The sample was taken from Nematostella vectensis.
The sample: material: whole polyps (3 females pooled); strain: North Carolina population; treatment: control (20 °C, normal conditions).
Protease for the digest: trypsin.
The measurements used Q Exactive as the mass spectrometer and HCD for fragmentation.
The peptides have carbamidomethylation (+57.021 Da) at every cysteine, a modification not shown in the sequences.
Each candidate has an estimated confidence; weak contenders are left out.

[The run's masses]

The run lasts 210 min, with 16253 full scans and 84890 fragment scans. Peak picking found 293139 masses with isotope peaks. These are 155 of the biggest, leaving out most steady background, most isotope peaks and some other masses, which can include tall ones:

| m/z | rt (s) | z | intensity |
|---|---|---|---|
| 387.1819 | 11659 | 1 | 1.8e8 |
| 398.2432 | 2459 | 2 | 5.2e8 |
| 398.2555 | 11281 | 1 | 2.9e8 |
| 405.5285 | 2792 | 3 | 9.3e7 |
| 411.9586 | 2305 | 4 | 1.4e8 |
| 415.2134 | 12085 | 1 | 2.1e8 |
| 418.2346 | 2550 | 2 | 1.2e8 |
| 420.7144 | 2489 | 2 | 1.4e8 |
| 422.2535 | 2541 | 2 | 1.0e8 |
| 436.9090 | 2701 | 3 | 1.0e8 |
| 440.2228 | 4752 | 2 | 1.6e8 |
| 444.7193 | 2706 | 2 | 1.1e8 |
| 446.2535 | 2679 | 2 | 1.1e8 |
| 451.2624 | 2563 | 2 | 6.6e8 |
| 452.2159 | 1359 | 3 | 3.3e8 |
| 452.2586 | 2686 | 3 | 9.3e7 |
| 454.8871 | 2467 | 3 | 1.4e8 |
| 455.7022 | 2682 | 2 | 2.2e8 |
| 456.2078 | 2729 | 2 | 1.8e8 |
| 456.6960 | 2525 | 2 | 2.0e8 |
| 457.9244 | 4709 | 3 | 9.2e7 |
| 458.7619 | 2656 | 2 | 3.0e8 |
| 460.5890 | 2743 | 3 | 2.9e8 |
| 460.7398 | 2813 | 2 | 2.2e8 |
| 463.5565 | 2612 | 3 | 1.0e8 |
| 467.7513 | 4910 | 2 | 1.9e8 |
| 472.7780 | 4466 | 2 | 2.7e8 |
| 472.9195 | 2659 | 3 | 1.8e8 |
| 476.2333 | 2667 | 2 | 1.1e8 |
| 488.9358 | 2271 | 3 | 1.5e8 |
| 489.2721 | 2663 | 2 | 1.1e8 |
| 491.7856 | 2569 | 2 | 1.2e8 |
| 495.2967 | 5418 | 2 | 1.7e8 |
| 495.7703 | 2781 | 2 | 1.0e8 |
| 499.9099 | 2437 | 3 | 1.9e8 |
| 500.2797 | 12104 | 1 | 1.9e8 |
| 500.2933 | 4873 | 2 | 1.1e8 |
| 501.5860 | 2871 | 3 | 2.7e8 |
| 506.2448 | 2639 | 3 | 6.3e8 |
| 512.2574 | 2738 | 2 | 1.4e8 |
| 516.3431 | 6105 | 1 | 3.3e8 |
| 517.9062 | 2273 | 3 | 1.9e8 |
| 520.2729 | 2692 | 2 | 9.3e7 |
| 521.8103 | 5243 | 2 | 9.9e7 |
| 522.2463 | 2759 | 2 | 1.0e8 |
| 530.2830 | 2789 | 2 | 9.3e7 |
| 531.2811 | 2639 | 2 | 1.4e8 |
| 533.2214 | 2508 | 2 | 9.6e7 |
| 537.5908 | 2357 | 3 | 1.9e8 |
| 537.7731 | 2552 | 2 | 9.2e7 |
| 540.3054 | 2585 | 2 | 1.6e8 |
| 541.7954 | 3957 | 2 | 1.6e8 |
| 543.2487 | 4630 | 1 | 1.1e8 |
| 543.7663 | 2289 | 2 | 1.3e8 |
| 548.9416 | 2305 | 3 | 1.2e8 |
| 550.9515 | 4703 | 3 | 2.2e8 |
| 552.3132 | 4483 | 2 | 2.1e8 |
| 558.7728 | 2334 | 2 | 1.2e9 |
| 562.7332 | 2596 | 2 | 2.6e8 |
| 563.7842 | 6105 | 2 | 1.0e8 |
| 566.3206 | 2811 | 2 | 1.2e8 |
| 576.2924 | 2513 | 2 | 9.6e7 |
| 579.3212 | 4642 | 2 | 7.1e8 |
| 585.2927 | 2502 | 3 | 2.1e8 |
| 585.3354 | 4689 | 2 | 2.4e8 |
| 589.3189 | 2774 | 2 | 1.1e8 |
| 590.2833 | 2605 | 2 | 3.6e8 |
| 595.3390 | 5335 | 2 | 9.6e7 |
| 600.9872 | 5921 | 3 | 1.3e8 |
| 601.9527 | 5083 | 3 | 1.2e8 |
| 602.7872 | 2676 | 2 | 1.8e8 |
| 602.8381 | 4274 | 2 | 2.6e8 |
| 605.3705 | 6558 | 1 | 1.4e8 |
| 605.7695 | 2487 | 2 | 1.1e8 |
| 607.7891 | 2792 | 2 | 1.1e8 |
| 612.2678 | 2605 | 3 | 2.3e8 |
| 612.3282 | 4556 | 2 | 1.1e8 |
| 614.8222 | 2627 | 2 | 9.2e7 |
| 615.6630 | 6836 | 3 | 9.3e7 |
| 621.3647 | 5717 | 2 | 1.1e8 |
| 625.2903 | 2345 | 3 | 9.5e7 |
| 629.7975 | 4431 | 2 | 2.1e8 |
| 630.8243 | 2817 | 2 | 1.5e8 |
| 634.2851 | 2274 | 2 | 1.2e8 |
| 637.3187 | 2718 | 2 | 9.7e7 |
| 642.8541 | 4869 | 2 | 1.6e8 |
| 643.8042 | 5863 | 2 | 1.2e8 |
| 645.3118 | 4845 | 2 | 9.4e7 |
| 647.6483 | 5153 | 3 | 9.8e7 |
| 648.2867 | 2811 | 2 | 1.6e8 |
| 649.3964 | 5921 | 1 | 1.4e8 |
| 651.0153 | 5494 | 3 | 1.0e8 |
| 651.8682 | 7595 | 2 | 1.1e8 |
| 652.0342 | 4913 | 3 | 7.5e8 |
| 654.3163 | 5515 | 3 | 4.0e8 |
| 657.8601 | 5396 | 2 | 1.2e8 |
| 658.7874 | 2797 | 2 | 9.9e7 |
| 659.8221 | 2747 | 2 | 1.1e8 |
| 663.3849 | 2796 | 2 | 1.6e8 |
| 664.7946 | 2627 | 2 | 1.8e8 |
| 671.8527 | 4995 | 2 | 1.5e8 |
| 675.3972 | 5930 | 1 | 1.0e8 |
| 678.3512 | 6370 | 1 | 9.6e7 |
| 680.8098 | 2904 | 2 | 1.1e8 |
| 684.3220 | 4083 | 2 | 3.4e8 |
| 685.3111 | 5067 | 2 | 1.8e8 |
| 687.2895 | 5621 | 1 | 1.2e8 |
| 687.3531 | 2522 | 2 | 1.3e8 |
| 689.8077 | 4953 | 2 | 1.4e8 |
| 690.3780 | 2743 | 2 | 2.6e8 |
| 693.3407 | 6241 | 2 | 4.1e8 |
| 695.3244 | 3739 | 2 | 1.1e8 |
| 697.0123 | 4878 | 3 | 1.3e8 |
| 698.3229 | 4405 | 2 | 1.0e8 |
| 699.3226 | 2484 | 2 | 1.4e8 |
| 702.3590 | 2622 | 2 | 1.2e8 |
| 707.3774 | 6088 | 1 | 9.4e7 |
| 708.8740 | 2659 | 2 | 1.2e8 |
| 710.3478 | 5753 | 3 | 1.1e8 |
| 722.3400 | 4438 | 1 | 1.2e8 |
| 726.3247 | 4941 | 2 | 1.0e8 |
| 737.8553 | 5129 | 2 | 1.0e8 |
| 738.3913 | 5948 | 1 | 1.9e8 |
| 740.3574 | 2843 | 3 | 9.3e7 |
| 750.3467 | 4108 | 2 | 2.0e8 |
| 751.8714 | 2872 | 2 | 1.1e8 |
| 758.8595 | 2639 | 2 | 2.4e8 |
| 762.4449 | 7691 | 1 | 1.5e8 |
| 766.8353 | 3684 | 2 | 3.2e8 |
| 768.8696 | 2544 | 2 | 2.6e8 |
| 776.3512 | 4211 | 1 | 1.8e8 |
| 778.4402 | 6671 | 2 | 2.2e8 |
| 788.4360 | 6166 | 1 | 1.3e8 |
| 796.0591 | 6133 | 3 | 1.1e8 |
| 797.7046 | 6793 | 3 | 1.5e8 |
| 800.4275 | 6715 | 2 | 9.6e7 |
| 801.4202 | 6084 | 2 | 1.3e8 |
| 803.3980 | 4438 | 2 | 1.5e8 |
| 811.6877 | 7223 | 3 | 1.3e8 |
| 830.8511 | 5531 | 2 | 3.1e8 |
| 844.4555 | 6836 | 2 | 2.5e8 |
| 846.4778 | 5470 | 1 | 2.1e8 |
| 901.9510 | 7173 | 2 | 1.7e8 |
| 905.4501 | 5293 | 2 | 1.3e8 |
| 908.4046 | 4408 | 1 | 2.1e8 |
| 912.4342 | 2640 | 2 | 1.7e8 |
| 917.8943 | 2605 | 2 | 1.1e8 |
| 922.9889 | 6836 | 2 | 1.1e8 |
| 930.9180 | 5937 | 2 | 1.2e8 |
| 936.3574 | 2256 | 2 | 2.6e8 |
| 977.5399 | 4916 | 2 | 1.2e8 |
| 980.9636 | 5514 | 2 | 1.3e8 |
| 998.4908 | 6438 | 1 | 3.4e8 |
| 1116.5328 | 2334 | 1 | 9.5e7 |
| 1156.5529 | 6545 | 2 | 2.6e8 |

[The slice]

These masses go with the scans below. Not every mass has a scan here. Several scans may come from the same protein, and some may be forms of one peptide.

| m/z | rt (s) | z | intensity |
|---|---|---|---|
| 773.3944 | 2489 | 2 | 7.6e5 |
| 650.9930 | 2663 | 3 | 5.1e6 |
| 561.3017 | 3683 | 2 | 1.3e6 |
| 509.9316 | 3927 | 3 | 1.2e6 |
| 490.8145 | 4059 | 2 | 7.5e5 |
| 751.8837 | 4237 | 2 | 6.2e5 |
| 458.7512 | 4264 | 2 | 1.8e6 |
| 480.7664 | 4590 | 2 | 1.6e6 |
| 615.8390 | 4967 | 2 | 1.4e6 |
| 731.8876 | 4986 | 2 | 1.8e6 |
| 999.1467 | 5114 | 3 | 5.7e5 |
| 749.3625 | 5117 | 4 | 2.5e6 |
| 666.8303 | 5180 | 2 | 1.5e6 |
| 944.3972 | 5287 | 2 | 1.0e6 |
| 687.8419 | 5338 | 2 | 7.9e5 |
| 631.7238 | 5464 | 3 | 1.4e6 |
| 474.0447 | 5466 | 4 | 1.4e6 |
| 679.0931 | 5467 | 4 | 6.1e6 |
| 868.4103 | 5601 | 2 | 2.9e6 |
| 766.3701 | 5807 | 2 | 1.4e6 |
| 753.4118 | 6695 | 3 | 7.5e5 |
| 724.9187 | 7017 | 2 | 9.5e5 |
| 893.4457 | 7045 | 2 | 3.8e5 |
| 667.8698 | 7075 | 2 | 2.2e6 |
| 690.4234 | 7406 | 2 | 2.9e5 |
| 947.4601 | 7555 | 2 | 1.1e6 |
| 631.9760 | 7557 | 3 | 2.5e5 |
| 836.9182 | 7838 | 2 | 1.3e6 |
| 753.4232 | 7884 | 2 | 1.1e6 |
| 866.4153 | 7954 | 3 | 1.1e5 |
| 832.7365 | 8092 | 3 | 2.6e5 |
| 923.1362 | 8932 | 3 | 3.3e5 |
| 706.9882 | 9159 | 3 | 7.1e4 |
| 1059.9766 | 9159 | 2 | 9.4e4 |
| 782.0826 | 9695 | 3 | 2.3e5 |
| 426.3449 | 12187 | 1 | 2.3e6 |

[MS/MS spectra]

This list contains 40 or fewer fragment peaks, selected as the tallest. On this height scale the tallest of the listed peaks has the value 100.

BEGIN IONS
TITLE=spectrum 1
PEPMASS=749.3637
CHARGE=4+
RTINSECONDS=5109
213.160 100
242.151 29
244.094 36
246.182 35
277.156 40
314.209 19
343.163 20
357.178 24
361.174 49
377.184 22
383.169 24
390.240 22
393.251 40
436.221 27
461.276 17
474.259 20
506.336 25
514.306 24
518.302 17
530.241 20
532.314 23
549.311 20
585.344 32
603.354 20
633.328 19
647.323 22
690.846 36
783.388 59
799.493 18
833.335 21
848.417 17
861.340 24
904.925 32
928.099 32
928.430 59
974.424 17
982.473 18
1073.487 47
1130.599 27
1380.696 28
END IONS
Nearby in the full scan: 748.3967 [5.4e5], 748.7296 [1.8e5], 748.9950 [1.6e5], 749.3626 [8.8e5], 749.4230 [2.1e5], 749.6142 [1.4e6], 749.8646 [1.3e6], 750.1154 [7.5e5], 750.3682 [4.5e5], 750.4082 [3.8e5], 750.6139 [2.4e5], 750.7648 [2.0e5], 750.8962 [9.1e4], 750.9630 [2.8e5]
Proposed peptide: LVSTGHFGGGCINEGQSYDTDHGVIFVK
Confidence in the match: 0.90
Also possible: none
Fragment assignments:
m/z 213.16: b2
m/z 928.43: y26(3+)+i
m/z 783.39: y14(2+)
m/z 1073.49: b11
m/z 393.25: y3
m/z 244.09: int(NE)
m/z 690.85: y12(2+)
m/z 246.18: y2
m/z 904.93: y16(2+)
m/z 928.10: y26(3+)
m/z 1380.70: y12
m/z 1130.60: y10
m/z 506.34: y4
m/z 357.18: int(INE)
m/z 383.17: int(STGH)
m/z 647.32: y11(2+)
m/z 799.49: y7

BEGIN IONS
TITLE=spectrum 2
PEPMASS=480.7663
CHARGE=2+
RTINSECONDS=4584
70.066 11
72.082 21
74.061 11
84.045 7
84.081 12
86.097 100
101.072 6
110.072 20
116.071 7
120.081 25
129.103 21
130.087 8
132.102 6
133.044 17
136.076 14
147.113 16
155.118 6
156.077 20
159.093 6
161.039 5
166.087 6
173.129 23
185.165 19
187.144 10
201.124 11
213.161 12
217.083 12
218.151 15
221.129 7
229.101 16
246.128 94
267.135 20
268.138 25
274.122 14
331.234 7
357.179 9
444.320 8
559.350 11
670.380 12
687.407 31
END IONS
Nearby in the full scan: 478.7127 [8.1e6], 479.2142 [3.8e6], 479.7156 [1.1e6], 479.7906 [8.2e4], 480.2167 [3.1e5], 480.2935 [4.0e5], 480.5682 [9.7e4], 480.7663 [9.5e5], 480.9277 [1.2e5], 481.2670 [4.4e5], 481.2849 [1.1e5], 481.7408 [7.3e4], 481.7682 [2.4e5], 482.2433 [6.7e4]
Proposed peptide: CIQDLLAK
Confidence in the match: 0.99
Also possible: none
Fragment assignments:
m/z 86.10: imm. L/I
m/z 246.13: a2
m/z 687.41: y6
m/z 129.10: y1-18
m/z 133.04: a1
m/z 147.11: y1
m/z 218.15: y2
m/z 274.12: b2
m/z 84.08: imm. K-17
m/z 670.38: y6-17
m/z 559.35: y5
m/z 201.12: y2-17
m/z 357.18: int(IQD)
m/z 130.09: y1-17
m/z 444.32: y4
m/z 331.23: y3
m/z 84.05: imm. Q-17
m/z 101.07: imm. Q

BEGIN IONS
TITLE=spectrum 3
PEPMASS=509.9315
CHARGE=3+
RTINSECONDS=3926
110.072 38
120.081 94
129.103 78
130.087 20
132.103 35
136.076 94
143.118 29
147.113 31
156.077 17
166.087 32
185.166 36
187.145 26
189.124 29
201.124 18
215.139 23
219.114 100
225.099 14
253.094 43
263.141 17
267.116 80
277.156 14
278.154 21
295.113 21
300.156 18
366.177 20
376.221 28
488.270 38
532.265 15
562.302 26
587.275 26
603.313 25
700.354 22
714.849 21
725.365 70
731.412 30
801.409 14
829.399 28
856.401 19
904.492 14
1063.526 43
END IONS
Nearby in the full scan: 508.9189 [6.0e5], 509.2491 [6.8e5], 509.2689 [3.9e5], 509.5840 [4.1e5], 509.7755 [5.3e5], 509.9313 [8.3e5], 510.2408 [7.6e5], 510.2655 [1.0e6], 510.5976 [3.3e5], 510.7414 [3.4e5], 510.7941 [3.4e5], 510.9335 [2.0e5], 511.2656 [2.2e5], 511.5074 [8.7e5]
Proposed peptide: VLDHPGGSGSMLVMK
Confidence in the match: 0.90
Also possible: none
Fragment assignments:
m/z 129.10: y1-18
m/z 1063.53: y11
m/z 110.07: imm. H
m/z 185.17: a2
m/z 147.11: y1
m/z 562.30: b5
m/z 278.15: y2
m/z 714.85: y14(2+)
m/z 130.09: y1-17
m/z 532.27: y11(2+)

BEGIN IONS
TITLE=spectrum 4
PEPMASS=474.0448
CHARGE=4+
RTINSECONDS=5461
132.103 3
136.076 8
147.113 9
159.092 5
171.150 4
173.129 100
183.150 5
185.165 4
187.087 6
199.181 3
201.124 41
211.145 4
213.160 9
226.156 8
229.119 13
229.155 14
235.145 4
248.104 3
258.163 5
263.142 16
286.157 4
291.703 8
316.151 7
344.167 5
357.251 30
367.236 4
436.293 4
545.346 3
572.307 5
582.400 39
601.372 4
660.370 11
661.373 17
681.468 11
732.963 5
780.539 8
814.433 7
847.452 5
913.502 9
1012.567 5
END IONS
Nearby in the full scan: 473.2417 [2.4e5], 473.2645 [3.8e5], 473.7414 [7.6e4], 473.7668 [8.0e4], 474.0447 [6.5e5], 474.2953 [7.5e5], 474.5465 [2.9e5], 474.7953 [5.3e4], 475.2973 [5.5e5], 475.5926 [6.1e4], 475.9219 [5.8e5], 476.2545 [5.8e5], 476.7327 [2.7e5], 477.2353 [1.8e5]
Proposed peptide: SLDLLDKTGAVVVPKPIK
Confidence in the match: 0.90
Also possible: none
Fragment assignments:
m/z 173.13: a2
m/z 201.12: b2
m/z 582.40: y5
m/z 357.25: y3
m/z 229.12: int(LD)
m/z 681.47: y6
m/z 147.11: y1
m/z 780.54: y7
m/z 291.70: y5(2+)
m/z 226.16: int(PK)
m/z 316.15: b3
m/z 183.15: int(PI-28)
m/z 732.96: y14(2+)
m/z 211.15: int(PI)
m/z 436.29: int(PKPI)

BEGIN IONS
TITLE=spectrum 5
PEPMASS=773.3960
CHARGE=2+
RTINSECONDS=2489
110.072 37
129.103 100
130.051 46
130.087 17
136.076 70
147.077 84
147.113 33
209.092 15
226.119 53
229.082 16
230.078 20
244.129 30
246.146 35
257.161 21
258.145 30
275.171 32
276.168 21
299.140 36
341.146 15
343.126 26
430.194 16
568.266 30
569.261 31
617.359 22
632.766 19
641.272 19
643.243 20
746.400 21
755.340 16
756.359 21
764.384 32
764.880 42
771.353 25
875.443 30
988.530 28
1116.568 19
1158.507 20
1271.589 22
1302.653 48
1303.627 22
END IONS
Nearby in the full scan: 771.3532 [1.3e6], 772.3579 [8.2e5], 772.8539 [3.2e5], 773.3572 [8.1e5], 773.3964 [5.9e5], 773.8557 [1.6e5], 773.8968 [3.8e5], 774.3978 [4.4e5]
Proposed peptide: DKGEQLEETQIQK
Confidence in the match: 0.99
Also possible: none
Fragment assignments:
m/z 129.10: y1-18
m/z 226.12: b2-18
m/z 1302.65: y11
m/z 764.88: parent-17(2+)
m/z 147.11: y1
m/z 764.38: parent-18(2+)
m/z 275.17: y2
m/z 258.15: y2-17
m/z 875.44: y7
m/z 244.13: b2
m/z 988.53: y8
m/z 617.36: y5
m/z 1271.59: b11
m/z 746.40: y6
m/z 257.16: y2-18
m/z 1158.51: b10
m/z 1116.57: y9
m/z 130.09: y1-17
m/z 430.19: b4

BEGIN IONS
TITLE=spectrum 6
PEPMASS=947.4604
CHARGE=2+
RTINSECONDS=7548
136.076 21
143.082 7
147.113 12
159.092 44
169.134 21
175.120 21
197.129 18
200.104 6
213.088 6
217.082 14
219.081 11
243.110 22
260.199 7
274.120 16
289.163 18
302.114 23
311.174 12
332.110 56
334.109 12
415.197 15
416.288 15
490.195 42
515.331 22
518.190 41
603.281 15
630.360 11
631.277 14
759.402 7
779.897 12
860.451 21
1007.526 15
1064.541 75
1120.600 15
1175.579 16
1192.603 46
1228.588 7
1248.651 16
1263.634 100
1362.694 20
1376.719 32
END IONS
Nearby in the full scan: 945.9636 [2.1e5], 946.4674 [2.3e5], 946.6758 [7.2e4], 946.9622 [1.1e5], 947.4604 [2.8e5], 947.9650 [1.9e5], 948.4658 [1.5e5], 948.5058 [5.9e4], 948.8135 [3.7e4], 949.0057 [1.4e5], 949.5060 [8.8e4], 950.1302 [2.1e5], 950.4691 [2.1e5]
Proposed peptide: SEDWIAQGFTEDLINR
Confidence in the match: 0.99
Also possible: none
Fragment assignments:
m/z 1263.63: y11
m/z 1064.54: y9
m/z 332.11: b3
m/z 1192.60: y10
m/z 159.09: imm. W
m/z 490.20: a4
m/z 518.19: b4
m/z 1376.72: y12
m/z 302.11: int(DW)
m/z 515.33: y4
m/z 175.12: y1
m/z 860.45: y7
m/z 289.16: y2
m/z 274.12: int(DW-28)
m/z 1175.58: y10-17
m/z 603.28: a5
m/z 415.20: int(DWI)
m/z 1007.53: y8
m/z 631.28: b5
m/z 217.08: b2
m/z 630.36: y5
m/z 759.40: y6
m/z 200.10: int(AQ)

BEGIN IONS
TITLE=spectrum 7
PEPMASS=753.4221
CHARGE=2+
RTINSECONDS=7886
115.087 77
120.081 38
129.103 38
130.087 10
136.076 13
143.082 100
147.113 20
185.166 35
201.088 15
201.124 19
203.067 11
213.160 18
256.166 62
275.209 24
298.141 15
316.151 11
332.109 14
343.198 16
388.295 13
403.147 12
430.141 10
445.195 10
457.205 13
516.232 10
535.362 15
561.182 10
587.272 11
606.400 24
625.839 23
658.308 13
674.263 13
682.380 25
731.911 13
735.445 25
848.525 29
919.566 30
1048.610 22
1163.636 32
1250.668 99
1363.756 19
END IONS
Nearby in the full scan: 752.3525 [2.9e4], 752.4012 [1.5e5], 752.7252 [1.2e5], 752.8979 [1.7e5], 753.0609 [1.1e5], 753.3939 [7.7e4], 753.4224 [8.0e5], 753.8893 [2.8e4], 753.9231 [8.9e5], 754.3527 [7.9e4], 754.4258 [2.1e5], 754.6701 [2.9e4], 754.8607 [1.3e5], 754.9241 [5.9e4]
Proposed peptide: [Carbamyl]-VISDEALEAFLKK
Confidence in the match: 0.90
Also possible: none
Fragment assignments:
m/z 143.08: b1
m/z 1250.67: y11
m/z 115.09: a1
m/z 256.17: b2
m/z 129.10: y1-18
m/z 120.08: imm. F
m/z 1163.64: y10
m/z 919.57: y8
m/z 848.53: y7
m/z 735.45: y6
m/z 682.38: y12(2+)
m/z 275.21: y2
m/z 606.40: y5
m/z 625.84: y11(2+)
m/z 1048.61: y9
m/z 147.11: y1
m/z 1363.76: y12
m/z 201.12: int(IS)
m/z 343.20: b3
m/z 298.14: int(ISD-18)
m/z 535.36: y4
m/z 201.09: int(EA)
m/z 332.11: int(SDE)
m/z 388.30: y3
m/z 658.31: b6
m/z 403.15: int(SDEA)
m/z 316.15: int(ISD)
m/z 587.27: b5
m/z 203.07: int(SD)
m/z 130.09: y1-17
m/z 445.20: int(ISDE)

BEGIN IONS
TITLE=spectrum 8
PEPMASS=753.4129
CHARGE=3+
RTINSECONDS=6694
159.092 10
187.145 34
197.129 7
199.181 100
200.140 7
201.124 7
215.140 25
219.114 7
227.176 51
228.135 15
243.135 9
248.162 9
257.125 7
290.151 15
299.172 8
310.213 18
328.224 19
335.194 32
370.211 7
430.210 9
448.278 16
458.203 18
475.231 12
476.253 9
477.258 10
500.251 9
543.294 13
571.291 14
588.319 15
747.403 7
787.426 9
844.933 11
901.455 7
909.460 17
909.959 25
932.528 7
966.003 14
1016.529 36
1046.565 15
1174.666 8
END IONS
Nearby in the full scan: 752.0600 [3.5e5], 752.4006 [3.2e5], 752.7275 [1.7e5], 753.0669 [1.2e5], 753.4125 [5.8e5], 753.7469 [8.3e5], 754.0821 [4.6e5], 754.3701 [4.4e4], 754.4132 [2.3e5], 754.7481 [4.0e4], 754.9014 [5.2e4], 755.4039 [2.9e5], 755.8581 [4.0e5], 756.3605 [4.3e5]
Proposed peptide: LLTLEDDGNLKNGWQIISTK
Confidence in the match: 0.99
Also possible: none
Fragment assignments:
m/z 199.18: a2
m/z 227.18: b2
m/z 1016.53: y18(2+)
m/z 187.15: int(LT-28)
m/z 335.19: y3
m/z 215.14: int(LT)
m/z 909.96: y16(2+)+i
m/z 328.22: b3
m/z 310.21: b3-18
m/z 909.46: y16(2+)
m/z 448.28: y4
m/z 228.14: int(NL)
m/z 1046.57: y9
m/z 966.00: y17(2+)
m/z 844.93: y15(2+)
m/z 787.43: y14(2+)
m/z 248.16: y2
m/z 243.14: int(LE)
m/z 1174.67: y10
m/z 932.53: y8
m/z 200.14: int(NL-28)
m/z 201.12: int(IS)
m/z 197.13: int(LT-18)
m/z 747.40: parent-18(3+)

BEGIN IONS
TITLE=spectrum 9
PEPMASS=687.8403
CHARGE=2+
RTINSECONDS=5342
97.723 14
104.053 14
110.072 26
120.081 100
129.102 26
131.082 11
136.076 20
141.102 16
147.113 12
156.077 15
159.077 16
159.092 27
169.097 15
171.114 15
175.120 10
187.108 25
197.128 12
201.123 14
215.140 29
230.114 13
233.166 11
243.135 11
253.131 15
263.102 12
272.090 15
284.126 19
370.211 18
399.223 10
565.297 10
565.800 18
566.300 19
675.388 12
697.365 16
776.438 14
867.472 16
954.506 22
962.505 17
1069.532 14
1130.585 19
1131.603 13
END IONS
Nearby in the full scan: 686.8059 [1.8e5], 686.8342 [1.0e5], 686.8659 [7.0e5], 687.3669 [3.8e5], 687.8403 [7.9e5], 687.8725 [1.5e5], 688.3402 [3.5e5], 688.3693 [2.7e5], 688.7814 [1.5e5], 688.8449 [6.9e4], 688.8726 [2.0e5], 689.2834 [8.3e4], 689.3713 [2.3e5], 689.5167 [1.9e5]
Proposed peptide: GTFDSGLNGGVHLT
Confidence in the match: 0.90
Also possible: none
Fragment assignments:
m/z 120.08: imm. F
m/z 215.14: y2-18
m/z 110.07: imm. H
m/z 954.51: y10
m/z 370.21: y3
m/z 697.37: y7
m/z 867.47: y9
m/z 159.08: b2
m/z 1069.53: y11
m/z 131.08: a2

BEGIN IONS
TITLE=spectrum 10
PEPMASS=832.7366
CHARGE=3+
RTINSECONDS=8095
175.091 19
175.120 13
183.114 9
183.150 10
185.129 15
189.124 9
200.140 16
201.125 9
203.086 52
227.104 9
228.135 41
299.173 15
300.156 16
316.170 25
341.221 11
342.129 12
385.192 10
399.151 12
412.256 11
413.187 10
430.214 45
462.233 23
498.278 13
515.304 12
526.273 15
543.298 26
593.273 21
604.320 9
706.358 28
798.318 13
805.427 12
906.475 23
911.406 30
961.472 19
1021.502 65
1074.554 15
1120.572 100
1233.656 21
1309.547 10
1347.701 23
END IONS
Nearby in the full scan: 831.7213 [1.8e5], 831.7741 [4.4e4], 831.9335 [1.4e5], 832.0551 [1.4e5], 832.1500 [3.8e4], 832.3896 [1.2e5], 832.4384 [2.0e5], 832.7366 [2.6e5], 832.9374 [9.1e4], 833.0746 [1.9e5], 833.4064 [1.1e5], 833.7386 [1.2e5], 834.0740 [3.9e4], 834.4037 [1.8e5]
Proposed peptide: NAVHCTDLPEDGLLEVEYFFK
Confidence in the match: 0.90
Also possible: none
Fragment assignments:
m/z 911.41: b8
m/z 961.47: y7
m/z 1074.55: y8
m/z 798.32: b7
m/z 1309.55: b12
m/z 604.32: y4
Likely also present: MALNIVDTVLMSAER (2+, m/z 831.94): y1 175.12, b2 203.09, b3 316.17, b4 430.21, y4 462.23, b5 543.30, y5 593.27, y6 706.36, y7 805.43, y8 906.48, y9 1021.50, y10 1120.57, y11 1233.66, y12 1347.70

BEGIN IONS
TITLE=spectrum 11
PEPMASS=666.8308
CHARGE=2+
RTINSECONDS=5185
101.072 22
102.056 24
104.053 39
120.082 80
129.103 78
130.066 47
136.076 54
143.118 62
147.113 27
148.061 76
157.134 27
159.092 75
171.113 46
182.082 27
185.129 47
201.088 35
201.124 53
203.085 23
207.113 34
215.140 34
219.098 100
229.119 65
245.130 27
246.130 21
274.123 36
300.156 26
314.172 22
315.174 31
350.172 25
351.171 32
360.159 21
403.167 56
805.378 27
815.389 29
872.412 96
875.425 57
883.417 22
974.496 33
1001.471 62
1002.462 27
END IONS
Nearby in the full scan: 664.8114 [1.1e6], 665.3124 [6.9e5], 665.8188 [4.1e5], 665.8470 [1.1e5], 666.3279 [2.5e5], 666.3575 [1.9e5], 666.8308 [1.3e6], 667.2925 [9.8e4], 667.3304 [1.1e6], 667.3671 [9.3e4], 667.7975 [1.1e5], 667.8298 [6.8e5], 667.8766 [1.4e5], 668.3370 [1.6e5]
Proposed peptide: GLQDKDASWLAE
Confidence in the match: 0.85
Also possible: another sequence or form 0.15
Fragment assignments:
m/z 219.10: y2
m/z 148.06: y1
m/z 159.09: imm. W
m/z 143.12: a2
m/z 1001.47: b9
m/z 171.11: b2
m/z 201.09: y2-18
m/z 815.39: b8
m/z 102.06: imm. E
m/z 314.17: y3-18
m/z 101.07: imm. Q

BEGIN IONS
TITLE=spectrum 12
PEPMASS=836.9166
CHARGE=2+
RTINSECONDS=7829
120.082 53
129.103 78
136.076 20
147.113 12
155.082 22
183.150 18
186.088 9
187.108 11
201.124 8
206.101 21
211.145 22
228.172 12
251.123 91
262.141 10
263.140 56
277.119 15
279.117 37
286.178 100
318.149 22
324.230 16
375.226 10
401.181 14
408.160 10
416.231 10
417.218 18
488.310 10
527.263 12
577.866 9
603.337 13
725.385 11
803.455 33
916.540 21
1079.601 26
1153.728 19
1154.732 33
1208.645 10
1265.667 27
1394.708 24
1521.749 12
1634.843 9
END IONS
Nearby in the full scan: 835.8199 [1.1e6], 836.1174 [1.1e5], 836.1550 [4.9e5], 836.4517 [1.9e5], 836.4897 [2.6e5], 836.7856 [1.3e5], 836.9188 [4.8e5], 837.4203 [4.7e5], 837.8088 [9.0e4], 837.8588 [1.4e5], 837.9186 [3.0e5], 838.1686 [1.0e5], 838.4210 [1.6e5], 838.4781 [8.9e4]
Proposed peptide: MFEGEYLSLDLLDK
Confidence in the match: 0.99
Also possible: none
Fragment assignments:
m/z 251.12: a2
m/z 129.10: y1-18
m/z 120.08: imm. F
m/z 279.12: b2
m/z 803.46: y7
m/z 1265.67: y11
m/z 1079.60: y9
m/z 1394.71: y12
m/z 916.54: y8
m/z 136.08: imm. Y
m/z 277.12: int(FE)
m/z 603.34: y5
m/z 147.11: y1
m/z 262.14: y2
m/z 408.16: b3
m/z 488.31: y4
m/z 1208.65: y10
m/z 375.23: y3
m/z 201.12: int(LS)

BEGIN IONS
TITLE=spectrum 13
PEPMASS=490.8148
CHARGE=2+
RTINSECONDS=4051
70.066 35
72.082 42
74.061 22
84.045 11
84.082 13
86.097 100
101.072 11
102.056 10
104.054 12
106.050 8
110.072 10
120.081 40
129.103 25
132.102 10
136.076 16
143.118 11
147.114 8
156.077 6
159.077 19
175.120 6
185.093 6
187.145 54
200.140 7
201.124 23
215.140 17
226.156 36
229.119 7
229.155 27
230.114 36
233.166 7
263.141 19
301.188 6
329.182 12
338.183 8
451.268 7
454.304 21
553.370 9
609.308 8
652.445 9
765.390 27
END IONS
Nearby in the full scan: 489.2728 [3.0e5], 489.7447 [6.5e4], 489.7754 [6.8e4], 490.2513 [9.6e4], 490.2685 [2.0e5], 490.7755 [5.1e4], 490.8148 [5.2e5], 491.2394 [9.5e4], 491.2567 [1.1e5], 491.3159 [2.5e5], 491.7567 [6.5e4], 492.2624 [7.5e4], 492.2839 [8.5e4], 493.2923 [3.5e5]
Proposed peptide: TGAVVVPKPI
Confidence in the match: 0.99
Also possible: none
Fragment assignments:
m/z 86.10: imm. L/I
m/z 72.08: imm. V
m/z 226.16: int(PK)
m/z 230.11: b3
m/z 70.07: imm. P
m/z 229.16: y2
m/z 74.06: a1
m/z 454.30: y4
m/z 159.08: b2
m/z 84.08: imm. K-17
m/z 329.18: b4
m/z 132.10: y1
m/z 652.45: y6
m/z 553.37: y5
m/z 301.19: a4

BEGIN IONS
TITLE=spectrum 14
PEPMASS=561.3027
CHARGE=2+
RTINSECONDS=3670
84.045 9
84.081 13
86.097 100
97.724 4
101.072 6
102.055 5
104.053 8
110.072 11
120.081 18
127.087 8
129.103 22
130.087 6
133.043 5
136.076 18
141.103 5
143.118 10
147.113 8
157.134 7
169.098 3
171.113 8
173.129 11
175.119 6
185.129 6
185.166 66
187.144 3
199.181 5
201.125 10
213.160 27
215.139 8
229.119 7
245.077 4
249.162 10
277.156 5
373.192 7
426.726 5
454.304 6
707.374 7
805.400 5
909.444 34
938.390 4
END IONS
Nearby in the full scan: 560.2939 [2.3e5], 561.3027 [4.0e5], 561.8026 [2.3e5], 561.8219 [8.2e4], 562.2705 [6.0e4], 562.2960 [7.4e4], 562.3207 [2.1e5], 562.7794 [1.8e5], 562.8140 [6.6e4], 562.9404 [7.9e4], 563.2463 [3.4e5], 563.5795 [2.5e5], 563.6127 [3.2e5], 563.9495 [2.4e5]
Proposed peptide: VLSDSMTQLK
Confidence in the match: 0.45
Also possible: another sequence or form 0.55
Fragment assignments:
m/z 86.10: imm. L/I
m/z 185.17: a2
m/z 909.44: y8
m/z 213.16: b2
m/z 129.10: y1-18
m/z 84.08: imm. K-17
m/z 173.13: int(LS-28)
m/z 201.13: int(LS)
m/z 84.05: imm. Q-17
m/z 147.11: y1
m/z 104.05: imm. M
m/z 707.37: y6
m/z 101.07: imm. Q
m/z 130.09: y1-17

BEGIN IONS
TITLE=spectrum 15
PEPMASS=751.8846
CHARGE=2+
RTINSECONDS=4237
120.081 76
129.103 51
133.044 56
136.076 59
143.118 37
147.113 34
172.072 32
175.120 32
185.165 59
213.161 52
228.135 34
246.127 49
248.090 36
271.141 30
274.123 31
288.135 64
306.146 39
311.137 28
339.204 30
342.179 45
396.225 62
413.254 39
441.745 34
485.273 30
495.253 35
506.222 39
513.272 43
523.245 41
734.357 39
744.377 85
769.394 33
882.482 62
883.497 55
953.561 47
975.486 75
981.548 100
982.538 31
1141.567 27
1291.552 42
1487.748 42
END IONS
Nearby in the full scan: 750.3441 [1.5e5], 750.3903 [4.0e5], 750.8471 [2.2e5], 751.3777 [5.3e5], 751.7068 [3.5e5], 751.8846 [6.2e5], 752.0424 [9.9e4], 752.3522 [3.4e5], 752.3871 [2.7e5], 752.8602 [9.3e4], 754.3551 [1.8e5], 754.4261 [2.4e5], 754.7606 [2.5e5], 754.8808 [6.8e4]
Proposed peptide: GTFDSGLNGGVHLTK
Confidence in the match: 0.40
Also possible: GTFDSLGNGGVHLTK 0.15; another sequence or form 0.45
Fragment assignments (first sequence):
m/z 120.08: imm. F
m/z 288.14: b3-18
m/z 129.10: y1-18
m/z 306.15: b3
m/z 147.11: y1

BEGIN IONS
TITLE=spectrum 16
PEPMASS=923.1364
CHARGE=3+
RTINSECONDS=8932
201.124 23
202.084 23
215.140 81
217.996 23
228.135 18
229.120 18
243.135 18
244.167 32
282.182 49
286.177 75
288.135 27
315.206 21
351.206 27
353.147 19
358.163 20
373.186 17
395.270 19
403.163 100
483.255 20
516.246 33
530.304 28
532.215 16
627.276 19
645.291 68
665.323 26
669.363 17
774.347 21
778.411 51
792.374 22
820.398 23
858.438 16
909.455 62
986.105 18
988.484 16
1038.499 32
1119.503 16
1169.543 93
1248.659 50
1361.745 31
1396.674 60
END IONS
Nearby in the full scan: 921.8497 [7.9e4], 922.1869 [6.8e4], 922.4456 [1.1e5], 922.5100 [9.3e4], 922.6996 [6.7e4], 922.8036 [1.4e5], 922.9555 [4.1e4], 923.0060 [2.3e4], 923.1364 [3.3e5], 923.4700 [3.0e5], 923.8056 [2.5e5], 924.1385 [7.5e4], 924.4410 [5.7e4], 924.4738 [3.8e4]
Proposed peptide: TLAMIKPDAVGCLGGIMEMIDQAGFK picked at isotope +1
Confidence in the match: 0.90
Also possible: none
Fragment assignments:
m/z 1169.54: y10
m/z 215.14: b2
m/z 286.18: b3
m/z 909.46: y8
m/z 1396.67: y13
m/z 778.41: y7
m/z 1038.50: y9
m/z 530.30: b5
m/z 351.21: y3
m/z 665.32: y6
m/z 228.14: int(AVG)

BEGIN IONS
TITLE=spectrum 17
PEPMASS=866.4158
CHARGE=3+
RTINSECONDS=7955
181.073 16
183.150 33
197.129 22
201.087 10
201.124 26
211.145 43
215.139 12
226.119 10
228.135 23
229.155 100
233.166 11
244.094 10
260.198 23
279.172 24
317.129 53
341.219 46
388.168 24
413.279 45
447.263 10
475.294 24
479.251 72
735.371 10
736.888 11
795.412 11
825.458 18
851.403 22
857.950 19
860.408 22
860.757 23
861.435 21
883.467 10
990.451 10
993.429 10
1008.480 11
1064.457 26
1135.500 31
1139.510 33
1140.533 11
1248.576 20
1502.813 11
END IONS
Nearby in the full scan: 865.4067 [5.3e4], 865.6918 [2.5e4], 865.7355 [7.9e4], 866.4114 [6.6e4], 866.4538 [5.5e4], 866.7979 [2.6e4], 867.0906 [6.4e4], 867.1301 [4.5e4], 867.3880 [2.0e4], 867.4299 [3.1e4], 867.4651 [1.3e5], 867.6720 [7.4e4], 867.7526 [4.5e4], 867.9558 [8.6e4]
Proposed peptide: unidentified

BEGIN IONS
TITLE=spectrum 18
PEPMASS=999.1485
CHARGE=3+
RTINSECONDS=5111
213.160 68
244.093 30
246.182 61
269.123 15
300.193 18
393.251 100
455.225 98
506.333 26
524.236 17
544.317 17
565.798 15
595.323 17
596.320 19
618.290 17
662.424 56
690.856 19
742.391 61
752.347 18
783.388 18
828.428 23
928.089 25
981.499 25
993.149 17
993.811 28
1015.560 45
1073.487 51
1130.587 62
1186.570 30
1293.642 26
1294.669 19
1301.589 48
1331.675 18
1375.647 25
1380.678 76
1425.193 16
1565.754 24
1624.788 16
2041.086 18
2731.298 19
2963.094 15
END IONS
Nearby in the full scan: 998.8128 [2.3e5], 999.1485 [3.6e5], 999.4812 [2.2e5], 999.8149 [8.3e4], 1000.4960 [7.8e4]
Proposed peptide: LVSTGHFGGGCINEGQSYDTDHGVIFVK picked at isotope +1
Confidence in the match: 0.95
Also possible: none
Fragment assignments:
m/z 393.25: y3
m/z 1380.68: y12
m/z 213.16: b2
m/z 1130.59: y10
m/z 246.18: y2
m/z 742.39: b7
m/z 662.42: y6
m/z 1073.49: b11
m/z 1301.59: b25(2+)
m/z 1015.56: y9
m/z 1186.57: b12
m/z 244.09: int(NE)
m/z 1293.64: y11
m/z 506.33: y4
m/z 928.09: y26(3+)
m/z 1565.75: y14
m/z 783.39: y14(2+)
m/z 300.19: b3
m/z 595.32: b6
m/z 565.80: y10(2+)

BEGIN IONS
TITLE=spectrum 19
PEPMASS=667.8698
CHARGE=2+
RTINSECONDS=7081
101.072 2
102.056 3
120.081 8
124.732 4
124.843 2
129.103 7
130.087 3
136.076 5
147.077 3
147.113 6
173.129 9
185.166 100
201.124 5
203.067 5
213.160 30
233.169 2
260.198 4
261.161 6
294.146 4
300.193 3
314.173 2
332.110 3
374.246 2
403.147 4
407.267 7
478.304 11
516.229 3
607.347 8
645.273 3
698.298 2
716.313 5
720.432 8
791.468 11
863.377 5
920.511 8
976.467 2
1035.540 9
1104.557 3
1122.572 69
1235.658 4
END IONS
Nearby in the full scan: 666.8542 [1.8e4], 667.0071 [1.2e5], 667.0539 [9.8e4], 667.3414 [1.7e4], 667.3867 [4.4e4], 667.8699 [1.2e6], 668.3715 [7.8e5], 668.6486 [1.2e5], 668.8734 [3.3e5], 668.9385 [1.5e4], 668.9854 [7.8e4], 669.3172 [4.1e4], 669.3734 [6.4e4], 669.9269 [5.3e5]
Proposed peptide: VISDEALEAFLK
Confidence in the match: 0.99
Also possible: none
Fragment assignments:
m/z 185.17: a2
m/z 1122.57: y10
m/z 213.16: b2
m/z 791.47: y7
m/z 478.30: y4
m/z 173.13: int(IS-28)
m/z 1035.54: y9
m/z 720.43: y6
m/z 607.35: y5
m/z 120.08: imm. F
m/z 920.51: y8
m/z 407.27: y3
m/z 129.10: y1-18
m/z 261.16: int(FL)
m/z 147.11: y1
m/z 201.12: int(IS)
m/z 203.07: int(SD)
m/z 403.15: int(SDEA)
m/z 260.20: y2
m/z 1235.66: y11
m/z 300.19: b3
m/z 332.11: int(SDE)
m/z 130.09: y1-17
m/z 102.06: imm. E
m/z 1104.56: y10-18
m/z 314.17: int(EAL)

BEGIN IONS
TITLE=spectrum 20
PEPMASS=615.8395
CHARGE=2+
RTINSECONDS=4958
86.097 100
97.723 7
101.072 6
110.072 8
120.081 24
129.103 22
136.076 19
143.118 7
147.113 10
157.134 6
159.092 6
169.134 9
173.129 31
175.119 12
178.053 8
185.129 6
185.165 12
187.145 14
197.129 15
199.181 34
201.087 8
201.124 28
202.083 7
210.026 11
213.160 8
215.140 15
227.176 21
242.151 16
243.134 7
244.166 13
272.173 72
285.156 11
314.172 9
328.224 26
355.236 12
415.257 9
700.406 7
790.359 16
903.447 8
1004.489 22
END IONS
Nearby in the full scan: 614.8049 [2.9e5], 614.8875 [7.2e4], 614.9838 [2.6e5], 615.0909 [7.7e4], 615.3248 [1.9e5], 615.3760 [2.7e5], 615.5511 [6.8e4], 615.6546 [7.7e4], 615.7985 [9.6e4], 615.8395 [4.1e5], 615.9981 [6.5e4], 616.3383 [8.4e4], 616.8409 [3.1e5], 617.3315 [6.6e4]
Against scan 8, this peptide measures about 1027.55 Da lighter. The peaks in common include scan 8's b2 and b3. Moved by the same mass: scan 8's y10 to 147.11 (y1 here).
Proposed peptide: LLTLEDDGNLK
Confidence in the match: 0.90
Also possible: none
Fragment assignments:
m/z 86.10: imm. L/I
m/z 199.18: a2
m/z 328.22: b3
m/z 1004.49: y9
m/z 129.10: y1-18
m/z 227.18: b2
m/z 790.36: y7
m/z 285.16: int(GNL)
m/z 147.11: y1
m/z 903.45: y8

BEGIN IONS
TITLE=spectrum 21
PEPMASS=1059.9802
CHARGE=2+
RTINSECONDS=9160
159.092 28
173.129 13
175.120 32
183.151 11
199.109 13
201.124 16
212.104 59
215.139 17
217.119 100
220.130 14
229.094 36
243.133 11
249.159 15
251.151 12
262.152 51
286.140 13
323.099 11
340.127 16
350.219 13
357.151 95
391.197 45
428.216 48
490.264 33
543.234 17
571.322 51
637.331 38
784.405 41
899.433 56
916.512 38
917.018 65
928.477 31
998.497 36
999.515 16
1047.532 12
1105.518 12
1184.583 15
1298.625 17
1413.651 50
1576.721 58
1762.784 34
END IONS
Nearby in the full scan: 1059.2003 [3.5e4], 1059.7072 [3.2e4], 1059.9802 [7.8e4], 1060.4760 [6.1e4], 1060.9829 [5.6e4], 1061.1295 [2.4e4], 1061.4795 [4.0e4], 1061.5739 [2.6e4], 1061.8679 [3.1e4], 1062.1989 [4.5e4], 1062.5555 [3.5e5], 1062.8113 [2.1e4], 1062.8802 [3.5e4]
Proposed peptide: NNQWYDNWVDFFVESR
Confidence in the match: 0.99
Also possible: none
Fragment assignments:
m/z 357.15: b3
m/z 1576.72: y12
m/z 899.43: y7
m/z 262.15: y2
m/z 1413.65: y11
m/z 391.20: y3
m/z 784.41: y6
m/z 637.33: y5
m/z 229.09: b2
m/z 998.50: y8
m/z 1762.78: y13
m/z 490.26: y4
m/z 175.12: y1
m/z 159.09: imm. W
m/z 1298.63: y10
m/z 543.23: b4
m/z 340.13: b3-17
m/z 1184.58: y9

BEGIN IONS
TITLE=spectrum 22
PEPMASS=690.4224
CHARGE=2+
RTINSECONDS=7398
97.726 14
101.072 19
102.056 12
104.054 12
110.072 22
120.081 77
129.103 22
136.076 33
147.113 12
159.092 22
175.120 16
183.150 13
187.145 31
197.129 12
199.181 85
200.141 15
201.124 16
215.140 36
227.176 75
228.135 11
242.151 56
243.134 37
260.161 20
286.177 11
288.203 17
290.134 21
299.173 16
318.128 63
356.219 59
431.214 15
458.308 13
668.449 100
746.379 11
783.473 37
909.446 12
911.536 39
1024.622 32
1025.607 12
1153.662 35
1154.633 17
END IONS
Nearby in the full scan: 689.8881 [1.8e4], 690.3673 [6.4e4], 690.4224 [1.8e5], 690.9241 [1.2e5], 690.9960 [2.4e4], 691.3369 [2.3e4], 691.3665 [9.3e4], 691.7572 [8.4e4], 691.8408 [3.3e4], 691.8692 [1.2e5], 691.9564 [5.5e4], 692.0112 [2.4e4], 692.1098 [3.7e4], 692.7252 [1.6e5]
Proposed peptide: LLELQDPIGILR
Confidence in the match: 0.99
Also possible: none
Fragment assignments:
m/z 668.45: y6
m/z 199.18: a2
m/z 227.18: b2
m/z 356.22: b3
m/z 242.15: int(LQ)
m/z 911.54: y8
m/z 783.47: y7
m/z 243.13: int(LE)
m/z 215.14: int(LE-28)
m/z 1153.66: y10
m/z 1024.62: y9
m/z 101.07: imm. Q
m/z 288.20: y2
m/z 175.12: y1
m/z 458.31: y4
m/z 102.06: imm. E

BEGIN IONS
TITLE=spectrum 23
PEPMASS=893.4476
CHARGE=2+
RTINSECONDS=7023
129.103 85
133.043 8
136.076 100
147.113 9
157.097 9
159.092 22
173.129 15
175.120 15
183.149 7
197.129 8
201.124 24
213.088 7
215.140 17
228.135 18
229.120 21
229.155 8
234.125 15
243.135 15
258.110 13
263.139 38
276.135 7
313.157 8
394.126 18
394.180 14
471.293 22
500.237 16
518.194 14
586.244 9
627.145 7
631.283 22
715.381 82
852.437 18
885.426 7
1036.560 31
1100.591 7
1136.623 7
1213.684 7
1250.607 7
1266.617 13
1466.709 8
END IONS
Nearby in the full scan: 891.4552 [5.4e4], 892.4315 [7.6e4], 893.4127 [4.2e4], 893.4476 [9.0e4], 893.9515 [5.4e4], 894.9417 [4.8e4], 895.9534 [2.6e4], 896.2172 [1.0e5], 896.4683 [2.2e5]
Proposed peptide: unknown

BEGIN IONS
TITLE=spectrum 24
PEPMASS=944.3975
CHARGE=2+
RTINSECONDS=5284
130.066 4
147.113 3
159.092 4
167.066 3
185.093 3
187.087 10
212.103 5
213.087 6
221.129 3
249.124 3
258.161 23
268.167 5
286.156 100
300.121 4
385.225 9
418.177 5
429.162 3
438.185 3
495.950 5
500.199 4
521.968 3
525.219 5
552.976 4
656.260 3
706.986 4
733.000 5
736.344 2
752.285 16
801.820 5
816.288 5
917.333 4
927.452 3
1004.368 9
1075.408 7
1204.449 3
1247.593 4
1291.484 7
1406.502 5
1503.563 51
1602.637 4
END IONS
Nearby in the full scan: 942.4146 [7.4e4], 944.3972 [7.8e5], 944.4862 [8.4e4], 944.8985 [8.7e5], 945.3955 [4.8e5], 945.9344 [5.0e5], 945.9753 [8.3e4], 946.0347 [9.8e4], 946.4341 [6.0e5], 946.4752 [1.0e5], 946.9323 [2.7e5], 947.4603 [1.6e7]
Proposed peptide: VWVPDSEASTCMSCMK
Confidence in the match: 0.99
Also possible: none
Fragment assignments:
m/z 286.16: b2
m/z 1503.56: y13
m/z 258.16: a2
m/z 752.29: y13(2+)
m/z 385.23: b3
m/z 1004.37: y8
m/z 1075.41: y9
m/z 1291.48: y11
m/z 213.09: int(PD)
m/z 801.82: y14(2+)
m/z 1406.50: y12
m/z 525.22: y4
m/z 816.29: y6
m/z 300.12: int(PDS)
m/z 1602.64: y14
m/z 500.20: int(PDSEA)
m/z 159.09: imm. W
m/z 917.33: y7
m/z 429.16: int(PDSE)
m/z 656.26: y5
m/z 185.09: int(PD-28)
m/z 147.11: y1
m/z 438.19: y3
m/z 1204.45: y10

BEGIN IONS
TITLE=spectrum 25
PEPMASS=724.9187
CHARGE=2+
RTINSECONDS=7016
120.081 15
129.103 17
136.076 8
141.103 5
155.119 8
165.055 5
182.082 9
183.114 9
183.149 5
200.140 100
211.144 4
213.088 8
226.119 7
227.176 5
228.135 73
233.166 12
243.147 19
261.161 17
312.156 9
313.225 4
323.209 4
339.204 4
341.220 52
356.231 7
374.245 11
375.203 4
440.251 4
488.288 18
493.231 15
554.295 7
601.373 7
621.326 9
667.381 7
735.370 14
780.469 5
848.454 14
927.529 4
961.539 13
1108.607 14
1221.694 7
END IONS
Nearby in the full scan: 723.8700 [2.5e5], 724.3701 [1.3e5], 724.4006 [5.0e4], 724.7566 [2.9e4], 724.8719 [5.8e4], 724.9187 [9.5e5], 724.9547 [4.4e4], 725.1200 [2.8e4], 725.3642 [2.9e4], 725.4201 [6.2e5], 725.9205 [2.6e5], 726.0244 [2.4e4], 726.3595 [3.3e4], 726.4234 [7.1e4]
Proposed peptide: not identified

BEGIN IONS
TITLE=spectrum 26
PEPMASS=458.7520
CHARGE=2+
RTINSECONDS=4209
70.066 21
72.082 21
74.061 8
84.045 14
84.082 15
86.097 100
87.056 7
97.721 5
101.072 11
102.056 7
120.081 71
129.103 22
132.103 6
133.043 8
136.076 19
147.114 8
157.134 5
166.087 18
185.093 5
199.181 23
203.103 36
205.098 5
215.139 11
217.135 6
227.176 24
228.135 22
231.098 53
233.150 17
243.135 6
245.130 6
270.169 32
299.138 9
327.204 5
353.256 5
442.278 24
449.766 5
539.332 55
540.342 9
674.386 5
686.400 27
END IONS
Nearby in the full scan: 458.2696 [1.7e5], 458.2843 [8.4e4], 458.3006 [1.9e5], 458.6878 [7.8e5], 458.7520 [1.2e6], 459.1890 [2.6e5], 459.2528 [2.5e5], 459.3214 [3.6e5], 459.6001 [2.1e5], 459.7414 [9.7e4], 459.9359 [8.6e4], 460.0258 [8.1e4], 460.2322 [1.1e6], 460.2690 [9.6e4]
Proposed peptide: unassigned

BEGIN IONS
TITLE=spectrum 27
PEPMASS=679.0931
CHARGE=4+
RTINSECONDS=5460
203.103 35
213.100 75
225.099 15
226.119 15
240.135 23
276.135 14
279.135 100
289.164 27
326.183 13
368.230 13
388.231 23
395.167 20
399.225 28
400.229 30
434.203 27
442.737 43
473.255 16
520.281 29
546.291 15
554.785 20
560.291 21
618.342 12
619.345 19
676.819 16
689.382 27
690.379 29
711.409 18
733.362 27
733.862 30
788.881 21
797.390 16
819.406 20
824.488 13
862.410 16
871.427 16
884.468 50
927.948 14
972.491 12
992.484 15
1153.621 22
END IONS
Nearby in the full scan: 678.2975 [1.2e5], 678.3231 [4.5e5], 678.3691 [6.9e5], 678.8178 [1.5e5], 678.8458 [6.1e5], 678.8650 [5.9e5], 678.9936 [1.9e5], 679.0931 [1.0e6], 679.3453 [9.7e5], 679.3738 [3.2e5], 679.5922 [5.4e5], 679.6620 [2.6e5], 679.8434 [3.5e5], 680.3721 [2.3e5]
Proposed peptide: no peptide assigned

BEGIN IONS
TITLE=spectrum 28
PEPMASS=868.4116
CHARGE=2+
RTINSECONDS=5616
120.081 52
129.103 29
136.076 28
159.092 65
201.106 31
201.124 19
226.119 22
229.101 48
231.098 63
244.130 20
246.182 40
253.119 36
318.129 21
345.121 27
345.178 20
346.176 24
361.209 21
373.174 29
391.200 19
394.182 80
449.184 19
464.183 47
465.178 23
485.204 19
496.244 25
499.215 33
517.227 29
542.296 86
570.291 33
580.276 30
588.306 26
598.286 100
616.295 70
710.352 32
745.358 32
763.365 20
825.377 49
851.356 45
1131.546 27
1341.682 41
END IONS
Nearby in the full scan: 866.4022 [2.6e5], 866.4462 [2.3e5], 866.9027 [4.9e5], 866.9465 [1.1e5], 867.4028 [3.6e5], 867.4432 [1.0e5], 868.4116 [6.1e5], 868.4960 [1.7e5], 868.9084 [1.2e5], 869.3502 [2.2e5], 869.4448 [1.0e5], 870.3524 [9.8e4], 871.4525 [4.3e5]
Proposed peptide: no reliable match

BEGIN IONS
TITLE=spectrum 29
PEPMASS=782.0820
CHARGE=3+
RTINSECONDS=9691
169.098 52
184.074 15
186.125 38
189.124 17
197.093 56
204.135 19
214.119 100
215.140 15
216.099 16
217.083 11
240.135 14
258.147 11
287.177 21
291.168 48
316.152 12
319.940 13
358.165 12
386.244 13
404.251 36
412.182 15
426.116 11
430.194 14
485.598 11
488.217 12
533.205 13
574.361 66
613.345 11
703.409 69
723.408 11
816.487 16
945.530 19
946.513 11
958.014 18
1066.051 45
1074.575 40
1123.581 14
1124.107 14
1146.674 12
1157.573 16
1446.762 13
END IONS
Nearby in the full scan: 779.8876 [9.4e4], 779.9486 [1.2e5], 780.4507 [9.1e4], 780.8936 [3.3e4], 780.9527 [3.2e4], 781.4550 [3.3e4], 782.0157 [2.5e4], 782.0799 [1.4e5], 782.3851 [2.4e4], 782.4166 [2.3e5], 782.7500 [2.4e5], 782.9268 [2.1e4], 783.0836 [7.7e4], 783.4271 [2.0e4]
Proposed peptide: VNSEDELLKEIEELEGLLSGK
Confidence in the match: 0.99
Also possible: none
Fragment assignments:
m/z 214.12: b2
m/z 703.41: y7
m/z 574.36: y6
m/z 197.09: b2-17
m/z 291.17: y3
m/z 1066.05: y19(2+)
m/z 1074.58: y10
m/z 186.13: a2
m/z 404.25: y4
m/z 204.14: y2
m/z 945.53: y9
m/z 958.01: y17(2+)
m/z 816.49: y8
m/z 1157.57: b10
m/z 412.18: b4-18
m/z 240.14: int(KE-18)
m/z 430.19: b4
m/z 386.24: y4-18
m/z 358.17: int(DEL)
m/z 217.08: int(SE)
m/z 258.15: int(KE)

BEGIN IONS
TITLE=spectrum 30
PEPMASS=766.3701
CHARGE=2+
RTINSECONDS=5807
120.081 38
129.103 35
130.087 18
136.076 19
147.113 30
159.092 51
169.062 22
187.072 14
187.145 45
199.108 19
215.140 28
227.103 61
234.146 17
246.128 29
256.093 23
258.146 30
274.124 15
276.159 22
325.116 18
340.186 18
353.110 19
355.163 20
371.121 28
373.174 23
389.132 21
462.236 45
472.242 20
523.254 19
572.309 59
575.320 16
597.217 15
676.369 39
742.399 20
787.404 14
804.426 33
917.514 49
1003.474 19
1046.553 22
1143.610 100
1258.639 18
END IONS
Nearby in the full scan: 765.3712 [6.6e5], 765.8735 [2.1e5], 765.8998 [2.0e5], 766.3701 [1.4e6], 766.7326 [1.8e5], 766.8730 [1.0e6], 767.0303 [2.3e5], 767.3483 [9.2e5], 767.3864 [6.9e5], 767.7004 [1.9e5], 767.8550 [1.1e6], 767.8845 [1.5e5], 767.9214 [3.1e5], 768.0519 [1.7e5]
Proposed peptide: EGSDPELQTLWEK
Confidence in the match: 0.99
Also possible: none
Fragment assignments:
m/z 1143.61: y9
m/z 227.10: int(PE)
m/z 572.31: y9(2+)
m/z 159.09: imm. W
m/z 917.51: y7
m/z 187.15: int(TL-28)
m/z 462.24: y3
m/z 676.37: y5
m/z 129.10: y1-18
m/z 804.43: y6
m/z 258.15: y2-18
m/z 147.11: y1
m/z 371.12: b4-18
m/z 215.14: int(TL)
m/z 256.09: b3-18
m/z 169.06: b2-18
m/z 1046.55: y8
m/z 276.16: y2
m/z 389.13: b4
m/z 472.24: int(ELQT)
m/z 199.11: int(PE-28)
m/z 1258.64: y10
m/z 340.19: int(PEL)
m/z 130.09: y1-17
m/z 575.32: y4
m/z 597.22: b6-18
m/z 787.40: y6-17
m/z 187.07: b2

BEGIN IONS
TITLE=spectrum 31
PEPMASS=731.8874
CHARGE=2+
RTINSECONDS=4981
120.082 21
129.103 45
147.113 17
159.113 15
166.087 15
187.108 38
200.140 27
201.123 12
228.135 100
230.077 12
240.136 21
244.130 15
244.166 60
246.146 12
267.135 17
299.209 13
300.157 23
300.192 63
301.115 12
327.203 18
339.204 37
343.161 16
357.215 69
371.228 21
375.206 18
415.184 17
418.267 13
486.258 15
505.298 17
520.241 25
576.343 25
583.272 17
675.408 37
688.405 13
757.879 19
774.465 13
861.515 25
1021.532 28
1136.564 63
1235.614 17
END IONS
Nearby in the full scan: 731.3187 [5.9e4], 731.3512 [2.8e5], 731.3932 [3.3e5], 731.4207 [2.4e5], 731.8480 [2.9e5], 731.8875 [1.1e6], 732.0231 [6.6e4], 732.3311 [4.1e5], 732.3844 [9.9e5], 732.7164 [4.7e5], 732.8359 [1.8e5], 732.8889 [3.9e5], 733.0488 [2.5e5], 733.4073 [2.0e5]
Proposed peptide: GGIVDCSVVASGITK
Confidence in the match: 0.99
Also possible: none
Fragment assignments:
m/z 228.14: b3
m/z 357.22: int(SVVA)
m/z 1136.56: y11
m/z 129.10: y1-18
m/z 675.41: y7
m/z 1021.53: y10
m/z 200.14: a3
m/z 576.34: y6
m/z 861.52: y9
m/z 327.20: b4
m/z 147.11: y1
m/z 1235.61: y12
m/z 505.30: y5
m/z 418.27: y4
m/z 774.47: y8
m/z 299.21: a4

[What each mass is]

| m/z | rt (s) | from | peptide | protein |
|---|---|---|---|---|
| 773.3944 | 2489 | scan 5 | DKGEQLEETQIQK | Eukaryotic translation initiation factor 2A (A7S039) |
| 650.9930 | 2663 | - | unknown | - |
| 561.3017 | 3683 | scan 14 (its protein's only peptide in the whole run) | VLSDSMTQLK (only a guess) | Prefoldin subunit 5 (A7RUT5), if the peptide is right (rests on one peptide) |
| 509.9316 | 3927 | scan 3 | VLDHPGGSGSMLVMK | protein-ribulosamine 3-kinase (A7S4K9) |
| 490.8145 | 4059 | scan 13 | TGAVVVPKPI | protein-ribulosamine 3-kinase (A7S4K9) |
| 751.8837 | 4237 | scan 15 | GTFDSGLNGGVHLTK (only a guess) | Succinate--CoA ligase [GDP-forming] subunit beta, mitochondrial (A7RX31), if the peptide is right |
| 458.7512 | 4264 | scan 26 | unknown | - |
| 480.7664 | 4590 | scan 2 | CIQDLLAK | Pleckstrin homology domain-containing family F member 2 (A7SCW3) |
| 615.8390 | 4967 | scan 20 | LLTLEDDGNLK | Pleckstrin homology domain-containing family F member 2 (A7SCW3) |
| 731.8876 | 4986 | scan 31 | GGIVDCSVVASGITK | Succinate--CoA ligase [GDP-forming] subunit beta, mitochondrial (A7RX31) |
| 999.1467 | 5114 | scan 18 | LVSTGHFGGGCINEGQSYDTDHGVIFVK picked at isotope +1 | protein-ribulosamine 3-kinase (A7S4K9) |
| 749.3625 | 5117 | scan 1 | LVSTGHFGGGCINEGQSYDTDHGVIFVK | protein-ribulosamine 3-kinase (A7S4K9) |
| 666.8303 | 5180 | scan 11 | GLQDKDASWLAE | Succinate--CoA ligase [GDP-forming] subunit beta, mitochondrial (A7RX31) |
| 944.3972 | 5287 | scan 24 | VWVPDSEASTCMSCMK | Pleckstrin homology domain-containing family F member 2 (A7SCW3) |
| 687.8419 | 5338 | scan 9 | GTFDSGLNGGVHLT | Succinate--CoA ligase [GDP-forming] subunit beta, mitochondrial (A7RX31) |
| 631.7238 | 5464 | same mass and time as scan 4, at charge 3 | SLDLLDKTGAVVVPKPIK | protein-ribulosamine 3-kinase (A7S4K9) |
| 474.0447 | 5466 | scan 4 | SLDLLDKTGAVVVPKPIK | protein-ribulosamine 3-kinase (A7S4K9) |
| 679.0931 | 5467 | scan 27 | unknown | - |
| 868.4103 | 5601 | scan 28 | unknown | - |
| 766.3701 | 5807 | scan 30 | EGSDPELQTLWEK | protein-ribulosamine 3-kinase (A7S4K9) |
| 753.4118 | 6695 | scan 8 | LLTLEDDGNLKNGWQIISTK | Pleckstrin homology domain-containing family F member 2 (A7SCW3) |
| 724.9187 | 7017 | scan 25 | unknown | - |
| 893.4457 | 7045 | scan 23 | unknown | - |
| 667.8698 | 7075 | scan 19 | VISDEALEAFLK | protein-ribulosamine 3-kinase (A7S4K9) |
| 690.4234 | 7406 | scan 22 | LLELQDPIGILR | Eukaryotic translation initiation factor 2A (A7S039) |
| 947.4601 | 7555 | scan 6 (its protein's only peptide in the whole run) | SEDWIAQGFTEDLINR | Lipoxygenase domain-containing protein (A7T2W7) (rests on one peptide) |
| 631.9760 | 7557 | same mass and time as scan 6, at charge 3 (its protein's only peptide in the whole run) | SEDWIAQGFTEDLINR | Lipoxygenase domain-containing protein (A7T2W7) (rests on one peptide) |
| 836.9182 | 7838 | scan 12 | MFEGEYLSLDLLDK | protein-ribulosamine 3-kinase (A7S4K9) |
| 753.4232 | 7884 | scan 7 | [Carbamyl]-VISDEALEAFLKK | protein-ribulosamine 3-kinase (A7S4K9) |
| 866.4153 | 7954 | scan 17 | unknown | - |
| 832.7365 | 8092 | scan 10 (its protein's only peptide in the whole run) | NAVHCTDLPEDGLLEVEYFFK | DM10 domain-containing protein (A7SP47) (rests on one peptide) |
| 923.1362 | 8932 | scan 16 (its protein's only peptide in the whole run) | TLAMIKPDAVGCLGGIMEMIDQAGFK picked at isotope +1 | DM10 domain-containing protein (A7SP47) (rests on one peptide) |
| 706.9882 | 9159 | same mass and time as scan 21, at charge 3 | NNQWYDNWVDFFVESR | protein-ribulosamine 3-kinase (A7S4K9) |
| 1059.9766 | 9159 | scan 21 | NNQWYDNWVDFFVESR | protein-ribulosamine 3-kinase (A7S4K9) |
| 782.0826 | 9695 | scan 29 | VNSEDELLKEIEELEGLLSGK | Eukaryotic translation initiation factor 2A (A7S039) |
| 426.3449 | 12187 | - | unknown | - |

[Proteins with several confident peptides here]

- Scans 1, 3, 4, 7, 12, 13, 18, 19, 21 and 30: 9 peptides of protein-ribulosamine 3-kinase (NEMVEDRAFT_v1g166358, A7S4K9). These scans cover residues 4-16, 23-50, 60-99, 153-168 and 179-191 of its 306 residues.
- Scans 2, 8, 20 and 24: 4 peptides of Pleckstrin homology domain-containing family F member 2 (NEMVEDRAFT_v1g229912, A7SCW3). These scans cover residues 89-108, 131-138 and 150-165 of its 235 residues.
- Scans 5, 22 and 29: 3 peptides of Eukaryotic translation initiation factor 2A (NEMVEDRAFT_v1g241906, A7S039). These scans cover residues 39-50 and 155-188 of its 191 residues.
- Scans 9, 11 and 31: 3 peptides of Succinate--CoA ligase [GDP-forming] subunit beta, mitochondrial (NEMVEDRAFT_v1g163681, A7RX31). These scans cover residues 98-111, 202-213 and 368-382 of its 435 residues. Scan 15 may belong here too.
- Scans 10 and 16: 2 peptides of DM10 domain-containing protein (NEMVEDRAFT_v1g125694, A7SP47). These scans cover residues 91-116 and 346-366 of its 372 residues.